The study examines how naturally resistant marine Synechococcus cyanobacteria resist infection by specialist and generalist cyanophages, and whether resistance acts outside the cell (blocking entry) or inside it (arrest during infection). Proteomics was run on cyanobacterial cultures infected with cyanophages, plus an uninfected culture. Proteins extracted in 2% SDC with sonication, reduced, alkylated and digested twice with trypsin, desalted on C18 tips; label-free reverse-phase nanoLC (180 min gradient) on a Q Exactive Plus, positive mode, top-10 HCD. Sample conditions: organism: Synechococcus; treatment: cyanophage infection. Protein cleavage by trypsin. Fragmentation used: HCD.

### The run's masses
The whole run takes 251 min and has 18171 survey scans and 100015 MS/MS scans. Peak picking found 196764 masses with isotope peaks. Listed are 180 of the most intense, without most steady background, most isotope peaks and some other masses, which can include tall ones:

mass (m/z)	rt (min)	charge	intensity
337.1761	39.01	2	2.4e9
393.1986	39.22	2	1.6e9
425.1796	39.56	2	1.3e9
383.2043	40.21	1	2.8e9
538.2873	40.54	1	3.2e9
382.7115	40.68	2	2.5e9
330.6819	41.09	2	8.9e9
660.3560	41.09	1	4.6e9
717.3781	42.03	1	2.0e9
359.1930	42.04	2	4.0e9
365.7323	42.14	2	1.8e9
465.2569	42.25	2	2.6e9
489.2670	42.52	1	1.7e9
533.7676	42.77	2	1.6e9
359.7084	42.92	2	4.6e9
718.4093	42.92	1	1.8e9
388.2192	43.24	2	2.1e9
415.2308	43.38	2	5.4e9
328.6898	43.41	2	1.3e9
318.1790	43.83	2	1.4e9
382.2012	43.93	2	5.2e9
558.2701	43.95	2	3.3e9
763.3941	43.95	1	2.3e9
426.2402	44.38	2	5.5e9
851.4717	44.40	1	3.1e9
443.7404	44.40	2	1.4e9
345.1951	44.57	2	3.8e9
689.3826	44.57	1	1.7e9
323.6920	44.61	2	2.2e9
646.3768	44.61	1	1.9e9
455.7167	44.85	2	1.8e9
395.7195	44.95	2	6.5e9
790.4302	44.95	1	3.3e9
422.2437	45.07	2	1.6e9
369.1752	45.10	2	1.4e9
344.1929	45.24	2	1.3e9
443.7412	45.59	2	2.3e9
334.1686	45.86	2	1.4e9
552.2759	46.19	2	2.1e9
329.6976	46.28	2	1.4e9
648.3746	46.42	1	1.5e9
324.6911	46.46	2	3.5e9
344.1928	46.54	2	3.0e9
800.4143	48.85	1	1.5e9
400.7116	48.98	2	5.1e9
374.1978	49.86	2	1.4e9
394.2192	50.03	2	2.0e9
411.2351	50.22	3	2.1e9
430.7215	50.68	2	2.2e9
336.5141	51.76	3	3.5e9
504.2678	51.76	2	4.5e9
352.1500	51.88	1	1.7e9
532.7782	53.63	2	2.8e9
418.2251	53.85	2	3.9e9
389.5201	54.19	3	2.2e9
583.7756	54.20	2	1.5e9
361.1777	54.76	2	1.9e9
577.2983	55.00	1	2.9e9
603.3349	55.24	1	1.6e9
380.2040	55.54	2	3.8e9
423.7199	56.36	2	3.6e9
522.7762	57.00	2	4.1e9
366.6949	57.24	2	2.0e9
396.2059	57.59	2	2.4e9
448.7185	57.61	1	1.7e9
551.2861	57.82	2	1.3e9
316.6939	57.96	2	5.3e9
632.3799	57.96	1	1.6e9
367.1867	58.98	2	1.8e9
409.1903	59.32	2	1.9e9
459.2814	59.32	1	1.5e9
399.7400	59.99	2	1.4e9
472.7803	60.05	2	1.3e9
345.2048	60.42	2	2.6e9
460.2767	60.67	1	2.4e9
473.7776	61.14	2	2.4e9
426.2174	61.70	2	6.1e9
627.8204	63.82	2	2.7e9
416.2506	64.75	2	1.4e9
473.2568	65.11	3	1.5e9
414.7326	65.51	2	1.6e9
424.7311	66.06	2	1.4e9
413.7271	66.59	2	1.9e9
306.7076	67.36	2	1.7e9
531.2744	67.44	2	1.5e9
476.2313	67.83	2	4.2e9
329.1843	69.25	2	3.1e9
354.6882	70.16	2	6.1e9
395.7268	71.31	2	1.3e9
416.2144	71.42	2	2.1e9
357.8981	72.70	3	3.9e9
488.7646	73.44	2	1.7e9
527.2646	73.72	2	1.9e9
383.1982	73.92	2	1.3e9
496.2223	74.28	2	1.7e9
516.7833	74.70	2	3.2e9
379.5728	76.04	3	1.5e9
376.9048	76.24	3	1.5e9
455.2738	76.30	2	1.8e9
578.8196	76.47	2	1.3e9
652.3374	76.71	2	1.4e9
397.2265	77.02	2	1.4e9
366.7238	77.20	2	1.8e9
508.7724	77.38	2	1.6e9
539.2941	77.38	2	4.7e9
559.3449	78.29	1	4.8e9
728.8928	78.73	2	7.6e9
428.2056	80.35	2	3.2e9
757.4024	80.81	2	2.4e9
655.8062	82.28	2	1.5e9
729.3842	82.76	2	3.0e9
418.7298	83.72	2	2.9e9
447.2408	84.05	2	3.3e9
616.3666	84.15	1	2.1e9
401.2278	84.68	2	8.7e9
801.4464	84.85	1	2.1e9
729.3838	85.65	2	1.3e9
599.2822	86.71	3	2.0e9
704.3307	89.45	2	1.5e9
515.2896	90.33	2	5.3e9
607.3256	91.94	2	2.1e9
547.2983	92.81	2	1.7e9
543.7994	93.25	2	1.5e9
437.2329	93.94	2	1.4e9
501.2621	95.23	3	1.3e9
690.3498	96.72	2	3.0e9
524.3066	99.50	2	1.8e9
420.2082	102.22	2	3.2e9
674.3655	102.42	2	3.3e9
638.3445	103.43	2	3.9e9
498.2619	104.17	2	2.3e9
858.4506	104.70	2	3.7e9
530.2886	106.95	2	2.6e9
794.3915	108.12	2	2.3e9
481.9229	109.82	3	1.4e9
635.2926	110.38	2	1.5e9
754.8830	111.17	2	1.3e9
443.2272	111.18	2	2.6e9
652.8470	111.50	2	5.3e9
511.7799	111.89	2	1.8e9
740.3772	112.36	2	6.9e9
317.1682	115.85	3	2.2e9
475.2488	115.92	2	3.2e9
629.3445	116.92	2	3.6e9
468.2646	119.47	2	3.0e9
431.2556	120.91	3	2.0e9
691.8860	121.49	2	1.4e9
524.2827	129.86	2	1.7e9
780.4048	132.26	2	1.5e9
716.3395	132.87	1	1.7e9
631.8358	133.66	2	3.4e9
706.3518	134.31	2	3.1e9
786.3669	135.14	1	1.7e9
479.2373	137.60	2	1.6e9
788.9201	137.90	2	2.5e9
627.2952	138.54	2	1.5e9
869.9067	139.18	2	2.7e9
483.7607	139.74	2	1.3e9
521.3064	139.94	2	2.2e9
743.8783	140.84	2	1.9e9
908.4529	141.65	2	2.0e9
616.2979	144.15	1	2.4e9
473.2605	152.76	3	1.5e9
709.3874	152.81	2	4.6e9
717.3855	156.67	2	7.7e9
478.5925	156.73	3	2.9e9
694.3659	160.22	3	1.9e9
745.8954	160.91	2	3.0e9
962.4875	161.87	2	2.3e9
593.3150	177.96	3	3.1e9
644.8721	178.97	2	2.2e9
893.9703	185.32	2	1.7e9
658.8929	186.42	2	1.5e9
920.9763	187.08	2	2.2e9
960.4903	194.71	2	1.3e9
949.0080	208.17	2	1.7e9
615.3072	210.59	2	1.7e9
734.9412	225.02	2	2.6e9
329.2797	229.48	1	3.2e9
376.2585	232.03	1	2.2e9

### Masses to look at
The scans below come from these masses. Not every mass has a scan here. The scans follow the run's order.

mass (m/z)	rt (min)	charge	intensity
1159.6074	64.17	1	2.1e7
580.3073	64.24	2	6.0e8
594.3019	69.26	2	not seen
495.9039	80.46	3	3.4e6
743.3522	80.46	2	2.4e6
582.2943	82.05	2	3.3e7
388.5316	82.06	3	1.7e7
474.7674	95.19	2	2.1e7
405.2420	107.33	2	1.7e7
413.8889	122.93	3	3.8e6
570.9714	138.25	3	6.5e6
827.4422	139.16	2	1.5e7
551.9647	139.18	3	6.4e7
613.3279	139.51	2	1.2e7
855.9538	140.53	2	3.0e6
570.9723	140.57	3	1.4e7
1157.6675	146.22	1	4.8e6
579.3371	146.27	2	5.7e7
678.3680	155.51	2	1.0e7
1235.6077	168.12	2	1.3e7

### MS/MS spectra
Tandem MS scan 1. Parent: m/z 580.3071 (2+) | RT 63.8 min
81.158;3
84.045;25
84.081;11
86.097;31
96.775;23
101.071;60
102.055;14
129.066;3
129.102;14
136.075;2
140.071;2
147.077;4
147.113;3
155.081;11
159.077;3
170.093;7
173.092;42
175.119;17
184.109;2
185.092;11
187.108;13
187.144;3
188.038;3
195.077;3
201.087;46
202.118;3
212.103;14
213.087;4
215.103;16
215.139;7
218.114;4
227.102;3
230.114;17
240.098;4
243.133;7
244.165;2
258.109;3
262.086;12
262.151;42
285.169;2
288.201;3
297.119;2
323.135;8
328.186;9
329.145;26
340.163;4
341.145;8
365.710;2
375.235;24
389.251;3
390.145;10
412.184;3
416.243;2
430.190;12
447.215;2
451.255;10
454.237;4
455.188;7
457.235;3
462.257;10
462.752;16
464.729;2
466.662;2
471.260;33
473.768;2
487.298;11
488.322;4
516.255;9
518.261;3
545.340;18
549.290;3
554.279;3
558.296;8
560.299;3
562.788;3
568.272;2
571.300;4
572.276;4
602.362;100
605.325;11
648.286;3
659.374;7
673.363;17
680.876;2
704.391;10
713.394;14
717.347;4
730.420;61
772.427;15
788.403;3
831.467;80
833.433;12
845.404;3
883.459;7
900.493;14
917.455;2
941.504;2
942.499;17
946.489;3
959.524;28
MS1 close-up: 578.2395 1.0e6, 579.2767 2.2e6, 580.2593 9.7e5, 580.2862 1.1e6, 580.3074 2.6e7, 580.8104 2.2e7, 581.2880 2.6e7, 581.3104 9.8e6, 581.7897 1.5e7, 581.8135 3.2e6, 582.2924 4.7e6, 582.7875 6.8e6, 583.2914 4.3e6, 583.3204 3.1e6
Identified fragments: immonium E-H2O = 84.045, immonium L/I = 86.097, immonium Q = 101.071, immonium E = 102.055, a2 = 173.092, y1 = 175.119, b2 = 201.087, int(QT-CO) = 202.118, int(QT-H2O) = 212.103, int(QT) = 230.114, int(EQ-H2O) = 240.098, int(EQ) = 258.109, y2 = 262.151, b3 = 329.145, y7^2 = 365.710, y3 = 375.235, b4-H2O = 412.184, b4 = 430.190, y9-H2O^2 = 471.260, y4 = 488.322, y5 = 545.340, p-H2O^2 = 571.300, y6 = 602.362, y7-NH3 = 713.394, y7 = 730.420, y8 = 831.467, y9-NH3 = 942.499, y9 = 959.524
Leading candidate: AEQTQGGLISR
Match confidence: high, 99%
Next best: none in contention

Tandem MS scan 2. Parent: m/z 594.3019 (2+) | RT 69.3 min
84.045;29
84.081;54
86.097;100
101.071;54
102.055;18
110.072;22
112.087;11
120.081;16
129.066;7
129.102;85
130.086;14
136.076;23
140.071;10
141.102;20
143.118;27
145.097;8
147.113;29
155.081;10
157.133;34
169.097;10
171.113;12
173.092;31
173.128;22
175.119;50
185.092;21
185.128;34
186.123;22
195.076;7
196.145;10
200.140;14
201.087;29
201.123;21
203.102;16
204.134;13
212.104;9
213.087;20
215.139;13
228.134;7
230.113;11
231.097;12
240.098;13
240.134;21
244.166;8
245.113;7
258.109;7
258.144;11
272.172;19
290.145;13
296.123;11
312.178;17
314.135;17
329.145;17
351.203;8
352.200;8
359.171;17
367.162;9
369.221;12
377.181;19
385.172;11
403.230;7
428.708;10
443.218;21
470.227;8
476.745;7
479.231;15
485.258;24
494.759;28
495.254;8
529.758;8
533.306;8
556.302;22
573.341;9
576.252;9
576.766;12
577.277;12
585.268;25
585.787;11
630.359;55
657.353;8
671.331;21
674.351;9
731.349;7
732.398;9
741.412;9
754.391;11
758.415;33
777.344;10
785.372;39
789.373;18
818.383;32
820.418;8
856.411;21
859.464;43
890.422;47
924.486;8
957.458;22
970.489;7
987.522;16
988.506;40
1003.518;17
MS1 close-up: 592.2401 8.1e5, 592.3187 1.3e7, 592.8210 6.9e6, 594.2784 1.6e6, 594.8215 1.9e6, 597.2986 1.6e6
Relative to scan 1, the neutral mass is about 27.99 Da heavier. Shared peaks include that scan's b2, b3 and y1. Shifted by that mass: scan 1's y2 to 290.145, y3 to 403.230, y5 to 573.341, y6 to 630.359, y7 to 758.415.
Identified fragments: immonium E-H2O = 84.045, immonium L/I = 86.097, immonium Q = 101.071, immonium E = 102.055, immonium R-NH3 = 112.087, a2 = 173.092, y1 = 175.119, b2 = 201.087, int(GGL) = 228.134, y2 = 290.145, b3 = 329.145, y3 = 403.230, y9-H2O^2 = 485.258, y5 = 573.341, p-NH3^2 = 585.787, y6 = 630.359, y7 = 758.415, b8 = 785.372, y8 = 859.464, y9-NH3 = 970.489, y9 = 987.522
Leading candidate: AEQTQGGLIS[+27.9949]R
Match confidence: fairly high, 90%
Next best: none in contention

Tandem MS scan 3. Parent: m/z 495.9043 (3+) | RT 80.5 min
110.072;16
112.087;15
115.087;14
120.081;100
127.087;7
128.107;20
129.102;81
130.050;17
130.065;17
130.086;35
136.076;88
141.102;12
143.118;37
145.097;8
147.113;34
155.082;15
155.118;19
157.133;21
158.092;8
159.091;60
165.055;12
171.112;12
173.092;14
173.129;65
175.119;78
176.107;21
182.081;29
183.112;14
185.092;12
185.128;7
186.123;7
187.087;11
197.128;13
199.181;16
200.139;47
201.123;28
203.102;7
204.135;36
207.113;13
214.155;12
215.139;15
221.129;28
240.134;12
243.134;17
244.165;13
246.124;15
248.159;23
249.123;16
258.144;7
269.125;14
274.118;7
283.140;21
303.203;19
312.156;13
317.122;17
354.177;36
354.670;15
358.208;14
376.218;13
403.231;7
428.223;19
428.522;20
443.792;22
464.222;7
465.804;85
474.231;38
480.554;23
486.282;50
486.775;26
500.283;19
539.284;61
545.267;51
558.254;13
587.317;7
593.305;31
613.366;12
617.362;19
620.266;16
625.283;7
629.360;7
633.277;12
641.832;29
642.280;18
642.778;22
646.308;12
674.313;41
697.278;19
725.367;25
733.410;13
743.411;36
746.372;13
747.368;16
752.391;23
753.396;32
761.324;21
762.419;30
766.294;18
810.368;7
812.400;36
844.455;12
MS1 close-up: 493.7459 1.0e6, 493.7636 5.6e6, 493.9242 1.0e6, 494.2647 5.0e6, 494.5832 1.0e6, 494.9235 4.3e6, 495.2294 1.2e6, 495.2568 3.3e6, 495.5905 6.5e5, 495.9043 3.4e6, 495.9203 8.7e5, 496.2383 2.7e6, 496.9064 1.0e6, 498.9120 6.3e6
Identified fragments: immonium R-NH3 = 112.087, y1-H2O = 129.102, y1-NH3 = 130.086, immonium Y = 136.076, y1 = 147.113, immonium W = 159.091, y2 = 248.159, y5-H2O^2 = 354.177, y5-NH3^2 = 354.670, y3-H2O = 358.208, y3 = 376.218, b4 = 474.231, y4 = 539.284, b5 = 545.267, b6 = 674.313, y5 = 725.367, y6 = 812.400
Leading candidate: SRTEAESWYQTK
Match confidence: high, 98%
Next best: none in contention

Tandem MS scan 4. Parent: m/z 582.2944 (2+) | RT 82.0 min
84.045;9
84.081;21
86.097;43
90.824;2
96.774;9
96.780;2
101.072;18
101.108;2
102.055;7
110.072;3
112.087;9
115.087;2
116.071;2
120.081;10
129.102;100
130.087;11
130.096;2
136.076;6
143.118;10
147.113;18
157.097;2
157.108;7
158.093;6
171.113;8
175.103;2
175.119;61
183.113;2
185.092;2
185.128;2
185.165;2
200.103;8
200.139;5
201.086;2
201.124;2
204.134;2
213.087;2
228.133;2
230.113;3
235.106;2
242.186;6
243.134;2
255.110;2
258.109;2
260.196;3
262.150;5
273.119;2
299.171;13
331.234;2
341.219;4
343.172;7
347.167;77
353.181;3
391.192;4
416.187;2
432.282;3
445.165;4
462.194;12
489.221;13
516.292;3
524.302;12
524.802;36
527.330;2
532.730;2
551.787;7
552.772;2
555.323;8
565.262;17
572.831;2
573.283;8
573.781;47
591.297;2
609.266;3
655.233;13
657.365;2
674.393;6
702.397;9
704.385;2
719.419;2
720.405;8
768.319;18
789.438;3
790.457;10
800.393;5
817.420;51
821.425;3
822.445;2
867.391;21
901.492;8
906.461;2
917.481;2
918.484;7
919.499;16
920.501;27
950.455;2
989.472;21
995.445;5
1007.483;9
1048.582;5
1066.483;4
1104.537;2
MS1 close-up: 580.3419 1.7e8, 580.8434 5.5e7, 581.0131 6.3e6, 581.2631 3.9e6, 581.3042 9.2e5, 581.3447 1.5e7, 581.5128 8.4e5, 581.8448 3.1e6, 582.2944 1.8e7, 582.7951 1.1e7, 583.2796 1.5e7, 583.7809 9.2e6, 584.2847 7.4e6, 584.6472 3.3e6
Identified fragments: immonium E-H2O = 84.045, immonium L/I = 86.097, immonium E = 102.055, immonium R-NH3 = 112.087, immonium F = 120.081, y1-H2O = 157.108, y1-NH3 = 158.093, y1 = 175.119, y2-NH3 = 273.119, b3 = 343.172, y3 = 347.167, y4-NH3 = 445.165, y4 = 462.194, a5 = 527.330, b5 = 555.323, p-H2O^2 = 573.283, p-NH3^2 = 573.781, y5 = 609.266, a6 = 674.393, b6 = 702.397, b7-NH3 = 800.393, b7 = 817.420, y7 = 821.425, y8 = 950.455, b9 = 989.472, y9 = 1007.483
Leading candidate: RGEIVFN[+0.9840]GDR
Match confidence: high, 99%
Next best: none in contention

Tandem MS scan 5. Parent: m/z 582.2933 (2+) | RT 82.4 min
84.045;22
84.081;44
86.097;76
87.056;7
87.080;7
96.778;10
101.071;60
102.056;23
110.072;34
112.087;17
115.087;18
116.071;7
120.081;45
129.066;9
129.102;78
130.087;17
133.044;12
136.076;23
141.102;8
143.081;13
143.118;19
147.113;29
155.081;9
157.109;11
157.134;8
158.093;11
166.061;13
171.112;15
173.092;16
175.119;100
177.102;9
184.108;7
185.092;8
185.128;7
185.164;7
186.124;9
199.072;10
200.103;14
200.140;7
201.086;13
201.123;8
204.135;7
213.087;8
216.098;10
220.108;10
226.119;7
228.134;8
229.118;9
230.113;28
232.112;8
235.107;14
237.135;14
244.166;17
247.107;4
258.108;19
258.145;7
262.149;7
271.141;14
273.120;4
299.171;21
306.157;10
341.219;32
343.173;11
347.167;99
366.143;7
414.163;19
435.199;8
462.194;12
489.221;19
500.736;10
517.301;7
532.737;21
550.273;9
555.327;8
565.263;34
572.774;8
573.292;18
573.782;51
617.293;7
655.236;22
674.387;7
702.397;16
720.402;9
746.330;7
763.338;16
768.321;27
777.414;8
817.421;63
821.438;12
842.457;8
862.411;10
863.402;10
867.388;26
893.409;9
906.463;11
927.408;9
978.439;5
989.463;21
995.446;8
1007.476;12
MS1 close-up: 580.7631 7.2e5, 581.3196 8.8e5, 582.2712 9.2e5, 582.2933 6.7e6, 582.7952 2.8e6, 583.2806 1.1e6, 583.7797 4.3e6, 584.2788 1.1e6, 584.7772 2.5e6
Same precursor as scan 4 and at about the same time. Recurring here: scan 4's b5, b6, b7, b9, y1, y3, y4 and y9.
Identified fragments: immonium E-H2O = 84.045, immonium L/I = 86.097, immonium E = 102.056, immonium R-NH3 = 112.087, immonium F = 120.081, y1-H2O = 157.109, y1-NH3 = 158.093, y1 = 175.119, y2-NH3 = 273.120, b3 = 343.173, y3 = 347.167, y4 = 462.194, b5 = 555.327, p-H2O^2 = 573.292, p-NH3^2 = 573.782, b6 = 702.397, b7 = 817.421, b9 = 989.463, y9 = 1007.476
Leading candidate: RGEIVFN[+0.9840]GDR
Match confidence: high, 99%
Next best: none in contention

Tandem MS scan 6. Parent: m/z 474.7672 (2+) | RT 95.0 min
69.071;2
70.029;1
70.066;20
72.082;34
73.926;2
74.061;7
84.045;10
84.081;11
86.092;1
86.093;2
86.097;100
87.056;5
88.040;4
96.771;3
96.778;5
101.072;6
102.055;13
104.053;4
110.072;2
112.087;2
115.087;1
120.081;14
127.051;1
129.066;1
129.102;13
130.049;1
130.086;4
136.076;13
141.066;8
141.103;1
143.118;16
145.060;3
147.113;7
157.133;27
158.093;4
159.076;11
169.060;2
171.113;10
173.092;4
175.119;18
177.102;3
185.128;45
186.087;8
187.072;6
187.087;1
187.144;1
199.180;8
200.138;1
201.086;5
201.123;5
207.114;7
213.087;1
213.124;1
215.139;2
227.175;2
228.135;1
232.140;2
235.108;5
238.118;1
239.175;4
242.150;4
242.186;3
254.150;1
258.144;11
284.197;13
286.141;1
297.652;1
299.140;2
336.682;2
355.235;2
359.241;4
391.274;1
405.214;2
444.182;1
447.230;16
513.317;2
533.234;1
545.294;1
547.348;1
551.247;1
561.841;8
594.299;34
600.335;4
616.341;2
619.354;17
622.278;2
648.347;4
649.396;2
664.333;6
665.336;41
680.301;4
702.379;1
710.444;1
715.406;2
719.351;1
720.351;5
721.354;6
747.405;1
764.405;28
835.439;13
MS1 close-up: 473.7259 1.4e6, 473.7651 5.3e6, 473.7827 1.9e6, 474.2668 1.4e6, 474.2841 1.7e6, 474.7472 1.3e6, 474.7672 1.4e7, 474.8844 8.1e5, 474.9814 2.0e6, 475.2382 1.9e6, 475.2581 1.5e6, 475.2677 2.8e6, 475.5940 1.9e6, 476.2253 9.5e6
Identified fragments: immonium V = 72.082, immonium Q-NH3 = 84.045, immonium L/I = 86.097, immonium Q = 101.072, immonium R-NH3 = 112.087, immonium F = 120.081, int(AV-CO) = 143.118, a2 = 157.133, y1-NH3 = 158.093, int(AV) = 171.113, y1 = 175.119, b2 = 185.128, int(QG) = 186.087, int(FS-CO) = 207.114, y2 = 232.140, int(FS) = 235.108, int(AVA) = 242.150, b3 = 284.197, y5^2 = 297.652, b4 = 355.235, int(VAFS) = 405.214, y4 = 447.230, y5 = 594.299, y6 = 665.336, y7 = 764.405, y8 = 835.439
Leading candidate: IAVAFSQGR
Match confidence: high, 99%
Next best: none in contention

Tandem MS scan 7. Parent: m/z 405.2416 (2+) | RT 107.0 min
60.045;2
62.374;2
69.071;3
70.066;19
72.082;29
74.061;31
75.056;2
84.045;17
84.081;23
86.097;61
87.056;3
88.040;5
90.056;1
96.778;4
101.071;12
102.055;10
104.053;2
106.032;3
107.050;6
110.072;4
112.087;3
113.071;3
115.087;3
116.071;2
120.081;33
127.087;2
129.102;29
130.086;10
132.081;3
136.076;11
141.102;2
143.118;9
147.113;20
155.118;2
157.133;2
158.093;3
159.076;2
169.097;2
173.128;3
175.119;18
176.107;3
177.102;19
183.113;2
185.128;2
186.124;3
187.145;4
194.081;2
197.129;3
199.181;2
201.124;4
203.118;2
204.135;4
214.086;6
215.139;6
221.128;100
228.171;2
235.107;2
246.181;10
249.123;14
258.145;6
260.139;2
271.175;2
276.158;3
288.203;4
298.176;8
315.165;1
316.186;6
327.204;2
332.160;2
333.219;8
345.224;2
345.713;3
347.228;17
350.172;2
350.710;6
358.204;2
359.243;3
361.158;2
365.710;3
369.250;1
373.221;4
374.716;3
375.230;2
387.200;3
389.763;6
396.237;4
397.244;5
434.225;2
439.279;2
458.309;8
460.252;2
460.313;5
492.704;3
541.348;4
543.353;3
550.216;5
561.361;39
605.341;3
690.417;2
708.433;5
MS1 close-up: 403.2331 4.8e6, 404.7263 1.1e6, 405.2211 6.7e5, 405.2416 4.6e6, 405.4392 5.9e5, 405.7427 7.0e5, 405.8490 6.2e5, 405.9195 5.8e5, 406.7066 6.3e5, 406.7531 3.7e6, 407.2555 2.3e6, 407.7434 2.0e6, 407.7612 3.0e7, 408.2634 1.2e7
Identified fragments: immonium V = 72.082, a1 = 74.061, immonium K-NH3 = 84.081, immonium L/I = 86.097, immonium F = 120.081, y1-H2O = 129.102, y1-NH3 = 130.086, y1 = 147.113, int(TV-CO) = 173.128, int(TV-H2O) = 183.113, int(TI-CO) = 187.145, int(TI-H2O) = 197.129, int(TV) = 201.124, int(TI) = 215.139, a2 = 221.128, y2-H2O = 228.171, y2 = 246.181, b2 = 249.123, int(TIT-H2O) = 298.176, int(TIT) = 316.186, b3-H2O = 332.160, y6-H2O^2 = 345.713, y3 = 347.228, b3 = 350.172, p-H2O^2 = 396.237, y4 = 460.313, y5-H2O = 543.353, y5 = 561.361, y6-H2O = 690.417, y6 = 708.433
Leading candidate: TFTITVK
Match confidence: high, 99%
Next best: none in contention

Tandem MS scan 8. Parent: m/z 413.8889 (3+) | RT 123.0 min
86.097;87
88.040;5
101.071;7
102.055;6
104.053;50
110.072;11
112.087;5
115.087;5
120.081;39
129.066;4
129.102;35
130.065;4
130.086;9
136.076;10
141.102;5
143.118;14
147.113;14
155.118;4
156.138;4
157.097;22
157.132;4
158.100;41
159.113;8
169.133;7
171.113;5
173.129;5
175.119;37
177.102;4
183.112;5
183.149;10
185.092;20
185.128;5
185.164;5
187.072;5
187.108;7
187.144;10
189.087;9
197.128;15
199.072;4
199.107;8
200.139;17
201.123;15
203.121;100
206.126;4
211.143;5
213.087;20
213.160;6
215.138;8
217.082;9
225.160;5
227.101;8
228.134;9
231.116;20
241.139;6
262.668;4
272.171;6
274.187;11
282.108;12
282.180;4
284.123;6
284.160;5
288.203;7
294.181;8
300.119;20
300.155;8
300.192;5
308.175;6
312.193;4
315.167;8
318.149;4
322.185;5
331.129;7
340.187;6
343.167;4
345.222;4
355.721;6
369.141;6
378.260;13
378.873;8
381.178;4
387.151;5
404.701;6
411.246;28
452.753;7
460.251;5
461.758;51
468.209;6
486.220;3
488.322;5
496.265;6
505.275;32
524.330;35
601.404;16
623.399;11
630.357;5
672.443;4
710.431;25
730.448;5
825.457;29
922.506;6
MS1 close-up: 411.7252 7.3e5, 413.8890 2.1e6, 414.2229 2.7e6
Identified fragments: immonium L/I = 86.097, immonium D = 88.040, immonium M = 104.053, immonium H = 110.072, immonium R-NH3 = 112.087, int(SP-CO) = 157.097, int(VS-CO) = 159.113, y1 = 175.119, int(SP) = 185.092, int(VL-CO) = 185.164, int(VS) = 187.108, a2 = 203.121, y3^2 = 206.126, int(PD) = 213.087, int(VL) = 213.160, b2 = 231.116, y4^2 = 262.668, y2 = 274.187, int(SPD-H2O) = 282.108, int(SVL-H2O) = 282.180, int(VSP) = 284.160, int(SPD) = 300.119, int(SVL) = 300.192, y8^3 = 308.175, b3 = 318.149, y6^2 = 355.721, int(SPDS) = 387.151, y3 = 411.246, y8-H2O^2 = 452.753, y8^2 = 461.758, y9-H2O^2 = 496.265, y9^2 = 505.275, y4 = 524.330, y5 = 623.399, y6 = 710.431, y7 = 825.457, y8 = 922.506
Leading candidate: MVSPDSVLHVR
Match confidence: high, 99%
Next best: none in contention

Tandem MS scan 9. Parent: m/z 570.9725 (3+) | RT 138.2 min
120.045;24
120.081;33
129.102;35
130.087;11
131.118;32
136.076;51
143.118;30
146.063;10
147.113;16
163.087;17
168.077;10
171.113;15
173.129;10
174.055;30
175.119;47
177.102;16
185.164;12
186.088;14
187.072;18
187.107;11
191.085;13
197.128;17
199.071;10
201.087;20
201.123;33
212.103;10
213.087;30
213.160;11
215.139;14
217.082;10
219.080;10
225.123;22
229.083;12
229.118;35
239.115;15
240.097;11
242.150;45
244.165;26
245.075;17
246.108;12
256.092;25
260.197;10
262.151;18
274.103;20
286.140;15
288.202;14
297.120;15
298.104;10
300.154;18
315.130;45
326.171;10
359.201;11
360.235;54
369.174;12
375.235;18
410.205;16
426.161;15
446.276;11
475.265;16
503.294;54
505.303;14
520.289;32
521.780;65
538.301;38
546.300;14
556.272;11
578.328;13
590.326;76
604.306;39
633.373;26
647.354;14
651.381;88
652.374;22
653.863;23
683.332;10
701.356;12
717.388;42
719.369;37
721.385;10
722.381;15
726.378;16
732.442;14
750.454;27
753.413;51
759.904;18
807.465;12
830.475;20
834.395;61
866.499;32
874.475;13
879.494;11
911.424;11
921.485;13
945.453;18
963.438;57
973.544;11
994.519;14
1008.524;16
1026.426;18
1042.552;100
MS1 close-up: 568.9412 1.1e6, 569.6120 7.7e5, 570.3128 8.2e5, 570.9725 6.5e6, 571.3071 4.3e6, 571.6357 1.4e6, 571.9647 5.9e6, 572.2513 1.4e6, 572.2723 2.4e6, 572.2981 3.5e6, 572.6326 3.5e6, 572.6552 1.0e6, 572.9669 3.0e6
Identified fragments: y1 = 175.119, b2-NH3 = 225.123, b2 = 242.150, int(QGE-H2O) = 297.120, int(GEI) = 300.154, int(QGE) = 315.130, int(IPD) = 326.171, y5^2 = 359.201, y2 = 360.235, b4-NH3 = 410.205, y3 = 475.265, y8^2 = 521.780, b5 = 556.272, y9^2 = 578.328, y4 = 604.306, y5 = 717.388, y12-H2O^2 = 726.378, y6 = 830.475, b9 = 994.519, y8 = 1042.552
Leading candidate: IQQGEIPDILEDK[+57.0215]R
Match confidence: fairly high, 90%
Next best: none in contention

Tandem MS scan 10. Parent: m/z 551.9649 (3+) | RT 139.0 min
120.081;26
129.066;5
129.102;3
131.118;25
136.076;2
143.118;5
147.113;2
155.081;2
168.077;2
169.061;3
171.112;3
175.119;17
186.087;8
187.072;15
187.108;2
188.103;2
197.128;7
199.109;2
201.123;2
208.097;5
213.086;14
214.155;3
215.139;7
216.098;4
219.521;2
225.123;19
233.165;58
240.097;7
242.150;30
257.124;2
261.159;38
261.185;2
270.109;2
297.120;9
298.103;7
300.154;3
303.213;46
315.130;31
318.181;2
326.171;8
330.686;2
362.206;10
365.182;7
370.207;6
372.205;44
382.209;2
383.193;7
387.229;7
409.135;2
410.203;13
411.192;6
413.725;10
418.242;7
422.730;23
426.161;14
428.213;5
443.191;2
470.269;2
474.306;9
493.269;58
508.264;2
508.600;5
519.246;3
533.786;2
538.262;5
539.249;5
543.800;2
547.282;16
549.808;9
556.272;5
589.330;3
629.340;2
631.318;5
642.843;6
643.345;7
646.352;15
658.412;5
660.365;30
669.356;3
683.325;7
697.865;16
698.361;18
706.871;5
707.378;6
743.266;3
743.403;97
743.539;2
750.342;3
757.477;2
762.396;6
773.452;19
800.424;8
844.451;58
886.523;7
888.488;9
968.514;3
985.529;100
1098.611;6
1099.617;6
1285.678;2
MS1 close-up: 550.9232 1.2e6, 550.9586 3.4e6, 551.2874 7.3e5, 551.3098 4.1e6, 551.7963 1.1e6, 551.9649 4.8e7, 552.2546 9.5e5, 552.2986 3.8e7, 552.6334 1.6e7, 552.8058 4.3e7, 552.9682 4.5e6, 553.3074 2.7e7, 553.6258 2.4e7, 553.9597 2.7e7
Compared with scan 9, this peptide measures about 57.02 Da lighter. Recurring here: scan 9's b2, b5 and y1. Shifted by that mass, divided by the ion's charge: that scan's y2 to 303.213, y3 to 418.242, y4 to 547.282, y5 to 660.365, y5^2 to 330.686.
Identified fragments: int(GE-H2O) = 169.061, y1 = 175.119, int(QG) = 186.087, int(GE) = 187.072, int(PD) = 213.086, a2 = 214.155, b2-NH3 = 225.123, b2 = 242.150, int(QQ) = 257.124, int(QGE-H2O) = 297.120, int(GEI) = 300.154, y2 = 303.213, int(QGE) = 315.130, int(IPD) = 326.171, y5^2 = 330.686, b3 = 370.207, y6^2 = 387.229, b4-NH3 = 410.203, y3 = 418.242, int(QGEI) = 428.213, int(QQGE) = 443.191, y8^2 = 493.269, b5-H2O = 538.262, b5-NH3 = 539.249, y4 = 547.282, y9^2 = 549.808, b5 = 556.272, y11^2 = 642.843, y5-NH3 = 643.345, y5 = 660.365, b6 = 669.356, int(PDILED) = 683.325, y12-H2O^2 = 697.865, y12-NH3^2 = 698.361, y12^2 = 706.871, y12^2 M+1 = 707.378, y6 = 773.452, y8 = 985.529, y9 = 1098.611, y9 M+1 = 1099.617
Leading candidate: IQQGEIPDILEDKR
Match confidence: high, 99%
Next best: none in contention

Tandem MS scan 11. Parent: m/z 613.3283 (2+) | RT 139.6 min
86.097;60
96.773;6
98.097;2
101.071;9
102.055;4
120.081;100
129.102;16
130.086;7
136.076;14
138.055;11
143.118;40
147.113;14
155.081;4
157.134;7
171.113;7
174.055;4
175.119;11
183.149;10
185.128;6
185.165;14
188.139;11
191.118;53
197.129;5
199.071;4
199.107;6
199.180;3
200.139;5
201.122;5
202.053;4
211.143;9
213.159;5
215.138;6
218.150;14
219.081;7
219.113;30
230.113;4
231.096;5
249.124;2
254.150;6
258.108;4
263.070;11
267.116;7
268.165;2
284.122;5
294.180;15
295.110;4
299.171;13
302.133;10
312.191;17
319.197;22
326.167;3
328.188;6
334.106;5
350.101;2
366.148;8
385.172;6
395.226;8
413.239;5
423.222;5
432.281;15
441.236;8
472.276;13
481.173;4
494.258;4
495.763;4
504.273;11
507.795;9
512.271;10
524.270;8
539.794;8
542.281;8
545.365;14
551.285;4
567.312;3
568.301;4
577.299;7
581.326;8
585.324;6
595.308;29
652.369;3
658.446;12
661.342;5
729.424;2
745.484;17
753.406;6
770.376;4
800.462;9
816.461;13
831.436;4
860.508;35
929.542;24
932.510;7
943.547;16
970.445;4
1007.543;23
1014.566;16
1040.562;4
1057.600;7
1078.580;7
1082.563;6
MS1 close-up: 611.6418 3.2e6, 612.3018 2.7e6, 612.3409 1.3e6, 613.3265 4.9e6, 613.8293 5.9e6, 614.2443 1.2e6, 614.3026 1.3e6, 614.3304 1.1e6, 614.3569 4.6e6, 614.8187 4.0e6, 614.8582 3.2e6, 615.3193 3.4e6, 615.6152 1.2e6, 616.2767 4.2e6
Identified fragments: immonium L/I = 86.097, immonium F = 120.081, y1-H2O = 129.102, y1-NH3 = 130.086, y1 = 147.113, a2 = 191.118, int(LT-H2O) = 197.129, y2-H2O = 200.139, y2-NH3 = 201.122, int(LT) = 215.138, y2 = 218.150, int(AM[+15.9949]) = 219.081, b2 = 219.113, int(M[+15.9949]D) = 263.070, y3 = 319.197, int(AM[+15.9949]D) = 334.106, int(M[+15.9949]DS) = 350.101, b3 = 366.148, y4 = 432.281, y9-CH4SO^2 = 472.276, b4 = 481.173, y9-NH3^2 = 495.763, y9^2 = 504.273, y10-CH4SO^2 = 507.795, y10^2 = 539.794, y5 = 545.365, p-CH4SO^2 = 581.326, y6 = 658.446, y7 = 745.484, y8 = 860.508, y9-CH4SO = 943.547, y9 = 1007.543, y10 = 1078.580
Leading candidate: FAM[+15.9949]DSLLLTAK
Match confidence: high, 99%
Next best: none in contention

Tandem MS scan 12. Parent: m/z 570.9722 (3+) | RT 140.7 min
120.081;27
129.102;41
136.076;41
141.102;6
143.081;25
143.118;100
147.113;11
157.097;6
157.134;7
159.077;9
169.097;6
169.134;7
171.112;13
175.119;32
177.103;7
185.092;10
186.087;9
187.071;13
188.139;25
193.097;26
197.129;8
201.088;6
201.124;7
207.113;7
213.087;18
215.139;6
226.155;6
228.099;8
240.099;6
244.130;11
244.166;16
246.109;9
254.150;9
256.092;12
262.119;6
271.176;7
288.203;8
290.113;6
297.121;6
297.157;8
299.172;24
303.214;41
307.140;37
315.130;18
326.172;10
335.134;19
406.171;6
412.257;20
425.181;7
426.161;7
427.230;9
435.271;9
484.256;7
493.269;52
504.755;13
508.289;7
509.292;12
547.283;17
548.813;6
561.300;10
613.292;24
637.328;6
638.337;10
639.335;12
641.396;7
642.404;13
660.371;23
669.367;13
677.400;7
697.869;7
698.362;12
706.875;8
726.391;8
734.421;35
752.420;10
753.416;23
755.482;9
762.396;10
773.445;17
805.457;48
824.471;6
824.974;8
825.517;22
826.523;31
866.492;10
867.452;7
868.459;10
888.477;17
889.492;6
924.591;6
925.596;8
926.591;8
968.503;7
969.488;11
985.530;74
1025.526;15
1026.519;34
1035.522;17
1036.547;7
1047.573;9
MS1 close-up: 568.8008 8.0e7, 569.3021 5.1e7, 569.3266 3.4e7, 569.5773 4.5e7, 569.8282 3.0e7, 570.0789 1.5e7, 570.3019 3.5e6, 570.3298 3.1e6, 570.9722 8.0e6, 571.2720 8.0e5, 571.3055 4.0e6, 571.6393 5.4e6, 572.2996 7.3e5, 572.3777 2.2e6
Relative to scan 10, this peptide measures about 57.02 Da heavier. Recurring here: scan 10's y1, y2, y4, y5, y6, y8, y8^2 and y12^2. Moved by the same mass: that scan's b2 to 299.172, b3 to 427.230, b5 to 613.292.
Identified fragments: a1 = 143.118, b1 = 171.112, y1 = 175.119, a2 = 271.176, int(QGE-H2O) = 297.121, b2 = 299.172, y2 = 303.214, int(QGE) = 315.130, int(IPD) = 326.172, b3 = 427.230, b4 = 484.256, y8^2 = 493.269, y4 = 547.283, b5 = 613.292, y5 = 660.371, y12-H2O^2 = 697.869, y12-NH3^2 = 698.362, y12^2 = 706.875, y13-NH3^2 = 762.396, y6 = 773.445, y7 = 888.477, y8-NH3 = 968.503, y8 = 985.530
Leading candidate: [+57.0215]-IQQGEIPDILEDKR
Match confidence: fairly high, 90%
Next best: none in contention

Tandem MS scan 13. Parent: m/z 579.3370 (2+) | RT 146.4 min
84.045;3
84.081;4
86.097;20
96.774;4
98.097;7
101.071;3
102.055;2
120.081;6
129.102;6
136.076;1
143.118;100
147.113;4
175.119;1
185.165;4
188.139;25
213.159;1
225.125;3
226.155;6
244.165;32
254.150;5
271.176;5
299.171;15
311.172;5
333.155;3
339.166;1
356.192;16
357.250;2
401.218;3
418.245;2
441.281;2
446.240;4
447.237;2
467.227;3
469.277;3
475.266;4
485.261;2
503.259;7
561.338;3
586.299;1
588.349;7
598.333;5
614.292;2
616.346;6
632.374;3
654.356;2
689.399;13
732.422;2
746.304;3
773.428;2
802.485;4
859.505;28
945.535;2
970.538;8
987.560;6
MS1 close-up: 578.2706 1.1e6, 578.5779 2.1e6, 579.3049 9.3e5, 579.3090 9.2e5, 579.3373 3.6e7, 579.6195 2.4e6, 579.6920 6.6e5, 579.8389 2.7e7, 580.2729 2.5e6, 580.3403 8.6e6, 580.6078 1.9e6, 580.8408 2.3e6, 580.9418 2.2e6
Identified fragments: immonium Q-NH3 = 84.045, immonium K-NH3 = 84.081, immonium L/I = 86.097, immonium Q = 101.071, immonium F = 120.081, y1-H2O = 129.102, a1 = 143.118, y1 = 147.113, y2-H2O = 226.155, y2 = 244.165, a2 = 271.176, b2 = 299.171, int(GAGF) = 333.155, b3-NH3 = 339.166, b3 = 356.192, y3 = 357.250, a4 = 441.281, b4 = 469.277, y5 = 561.338, y6 = 632.374, b7 = 654.356, y7 = 689.399, y8 = 802.485, y9 = 859.505, y10-NH3 = 970.538, y10 = 987.560
Leading candidate: [+57.0215]-IQGIGAGFIPK
Match confidence: fairly high, 90%
Next best: none in contention

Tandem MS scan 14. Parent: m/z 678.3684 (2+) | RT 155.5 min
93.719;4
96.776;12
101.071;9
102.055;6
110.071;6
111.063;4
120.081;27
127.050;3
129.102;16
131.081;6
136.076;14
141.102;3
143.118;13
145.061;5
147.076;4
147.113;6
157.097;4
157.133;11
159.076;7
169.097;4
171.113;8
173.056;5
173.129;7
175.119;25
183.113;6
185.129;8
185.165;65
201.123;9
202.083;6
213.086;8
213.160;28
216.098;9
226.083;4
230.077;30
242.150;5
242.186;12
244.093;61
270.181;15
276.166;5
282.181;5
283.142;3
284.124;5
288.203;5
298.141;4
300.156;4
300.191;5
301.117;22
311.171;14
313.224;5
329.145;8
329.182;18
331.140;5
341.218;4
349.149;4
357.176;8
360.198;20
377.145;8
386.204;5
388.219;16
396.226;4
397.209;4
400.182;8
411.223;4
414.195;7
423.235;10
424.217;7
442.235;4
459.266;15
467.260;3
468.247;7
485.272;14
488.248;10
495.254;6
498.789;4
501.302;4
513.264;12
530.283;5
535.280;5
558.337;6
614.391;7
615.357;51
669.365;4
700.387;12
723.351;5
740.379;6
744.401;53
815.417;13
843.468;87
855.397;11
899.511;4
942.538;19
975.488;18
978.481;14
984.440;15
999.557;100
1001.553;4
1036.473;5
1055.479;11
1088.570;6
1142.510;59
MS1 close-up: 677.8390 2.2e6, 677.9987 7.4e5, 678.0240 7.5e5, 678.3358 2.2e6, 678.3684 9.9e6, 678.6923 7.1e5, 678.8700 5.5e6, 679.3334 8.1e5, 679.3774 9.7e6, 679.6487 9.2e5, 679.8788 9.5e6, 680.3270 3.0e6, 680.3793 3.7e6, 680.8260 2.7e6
Identified fragments: immonium Q = 101.071, immonium E = 102.055, a2 = 145.061, b2 = 173.056, y1 = 175.119, a3 = 216.098, b3-H2O = 226.083, int(AIG) = 242.150, b3 = 244.093, int(IGV) = 270.181, int(DAI) = 300.156, a4 = 329.182, int(AIGV) = 341.218, b4 = 357.176, y3 = 360.198, a5 = 386.204, b5 = 414.195, y4 = 459.266, a6 = 485.272, b6-H2O = 495.254, b6 = 513.264, y5 = 558.337, y6 = 615.357, p-H2O^2 = 669.365, y7 = 744.401, y8 = 843.468, y9 = 942.538, y10 = 999.557
Leading candidate: GDAIGVVEGVVGQR
Match confidence: high, 99%
Next best: none in contention

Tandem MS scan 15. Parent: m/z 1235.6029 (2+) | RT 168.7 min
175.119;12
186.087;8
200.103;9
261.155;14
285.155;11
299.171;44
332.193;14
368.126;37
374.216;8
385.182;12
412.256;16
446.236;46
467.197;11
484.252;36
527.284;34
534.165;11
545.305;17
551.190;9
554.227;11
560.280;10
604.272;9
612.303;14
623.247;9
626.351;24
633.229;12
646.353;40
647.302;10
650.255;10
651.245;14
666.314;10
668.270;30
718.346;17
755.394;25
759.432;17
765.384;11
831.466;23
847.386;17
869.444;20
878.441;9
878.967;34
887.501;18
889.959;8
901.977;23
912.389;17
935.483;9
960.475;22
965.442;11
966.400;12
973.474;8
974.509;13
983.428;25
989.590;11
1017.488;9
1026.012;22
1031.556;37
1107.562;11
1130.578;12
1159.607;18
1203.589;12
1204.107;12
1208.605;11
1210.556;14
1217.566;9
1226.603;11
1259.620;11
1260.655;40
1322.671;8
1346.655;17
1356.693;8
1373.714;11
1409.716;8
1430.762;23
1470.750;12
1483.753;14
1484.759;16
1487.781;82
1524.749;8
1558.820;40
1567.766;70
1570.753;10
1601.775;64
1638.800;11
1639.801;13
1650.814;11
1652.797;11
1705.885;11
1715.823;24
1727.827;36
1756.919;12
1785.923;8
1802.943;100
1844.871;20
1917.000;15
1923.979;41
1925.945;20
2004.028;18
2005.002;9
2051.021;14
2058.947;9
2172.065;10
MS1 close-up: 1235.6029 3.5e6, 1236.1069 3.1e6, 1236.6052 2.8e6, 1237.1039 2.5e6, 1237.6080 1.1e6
Identified fragments: y1 = 175.119, b2 = 299.171, y3 = 374.216, b3 = 412.256, b4 = 527.284, y5 = 560.280, b5 = 626.351, y7 = 718.346, b6 = 755.394, y8 = 847.386, b7 = 869.444, y9 = 960.475, y11 = 1130.578, p-H2O^2 = 1226.603, y12 = 1259.620, y13 = 1346.655, y16 = 1601.775, y17 = 1715.823, y18 = 1844.871, y19-H2O = 1925.945, y20 = 2058.947, y21 = 2172.065
Leading candidate: [+57.0215]-IQLDVENPSASEGILEASGEAQR
Match confidence: medium, 75%
Next best: another sequence or form - very low, 25%

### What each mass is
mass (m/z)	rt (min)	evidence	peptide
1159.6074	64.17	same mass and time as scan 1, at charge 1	AEQTQGGLISR
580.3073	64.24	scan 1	AEQTQGGLISR
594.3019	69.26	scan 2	AEQTQGGLIS[+27.9949]R
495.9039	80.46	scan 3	SRTEAESWYQTK
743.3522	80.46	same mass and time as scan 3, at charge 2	SRTEAESWYQTK
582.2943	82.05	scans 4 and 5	RGEIVFN[+0.9840]GDR
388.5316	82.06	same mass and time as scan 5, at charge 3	RGEIVFN[+0.9840]GDR
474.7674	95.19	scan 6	IAVAFSQGR
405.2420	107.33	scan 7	TFTITVK
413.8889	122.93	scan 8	MVSPDSVLHVR
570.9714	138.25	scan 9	IQQGEIPDILEDK[+57.0215]R
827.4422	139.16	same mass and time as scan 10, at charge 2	IQQGEIPDILEDKR
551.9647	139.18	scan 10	IQQGEIPDILEDKR
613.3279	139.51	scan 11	FAM[+15.9949]DSLLLTAK
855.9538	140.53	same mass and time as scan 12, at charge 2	[+57.0215]-IQQGEIPDILEDKR
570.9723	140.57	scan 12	[+57.0215]-IQQGEIPDILEDKR
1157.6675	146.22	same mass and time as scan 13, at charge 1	[+57.0215]-IQGIGAGFIPK
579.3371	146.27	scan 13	[+57.0215]-IQGIGAGFIPK
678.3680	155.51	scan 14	GDAIGVVEGVVGQR
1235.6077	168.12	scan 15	[+57.0215]-IQLDVENPSASEGILEASGEAQR (uncertain)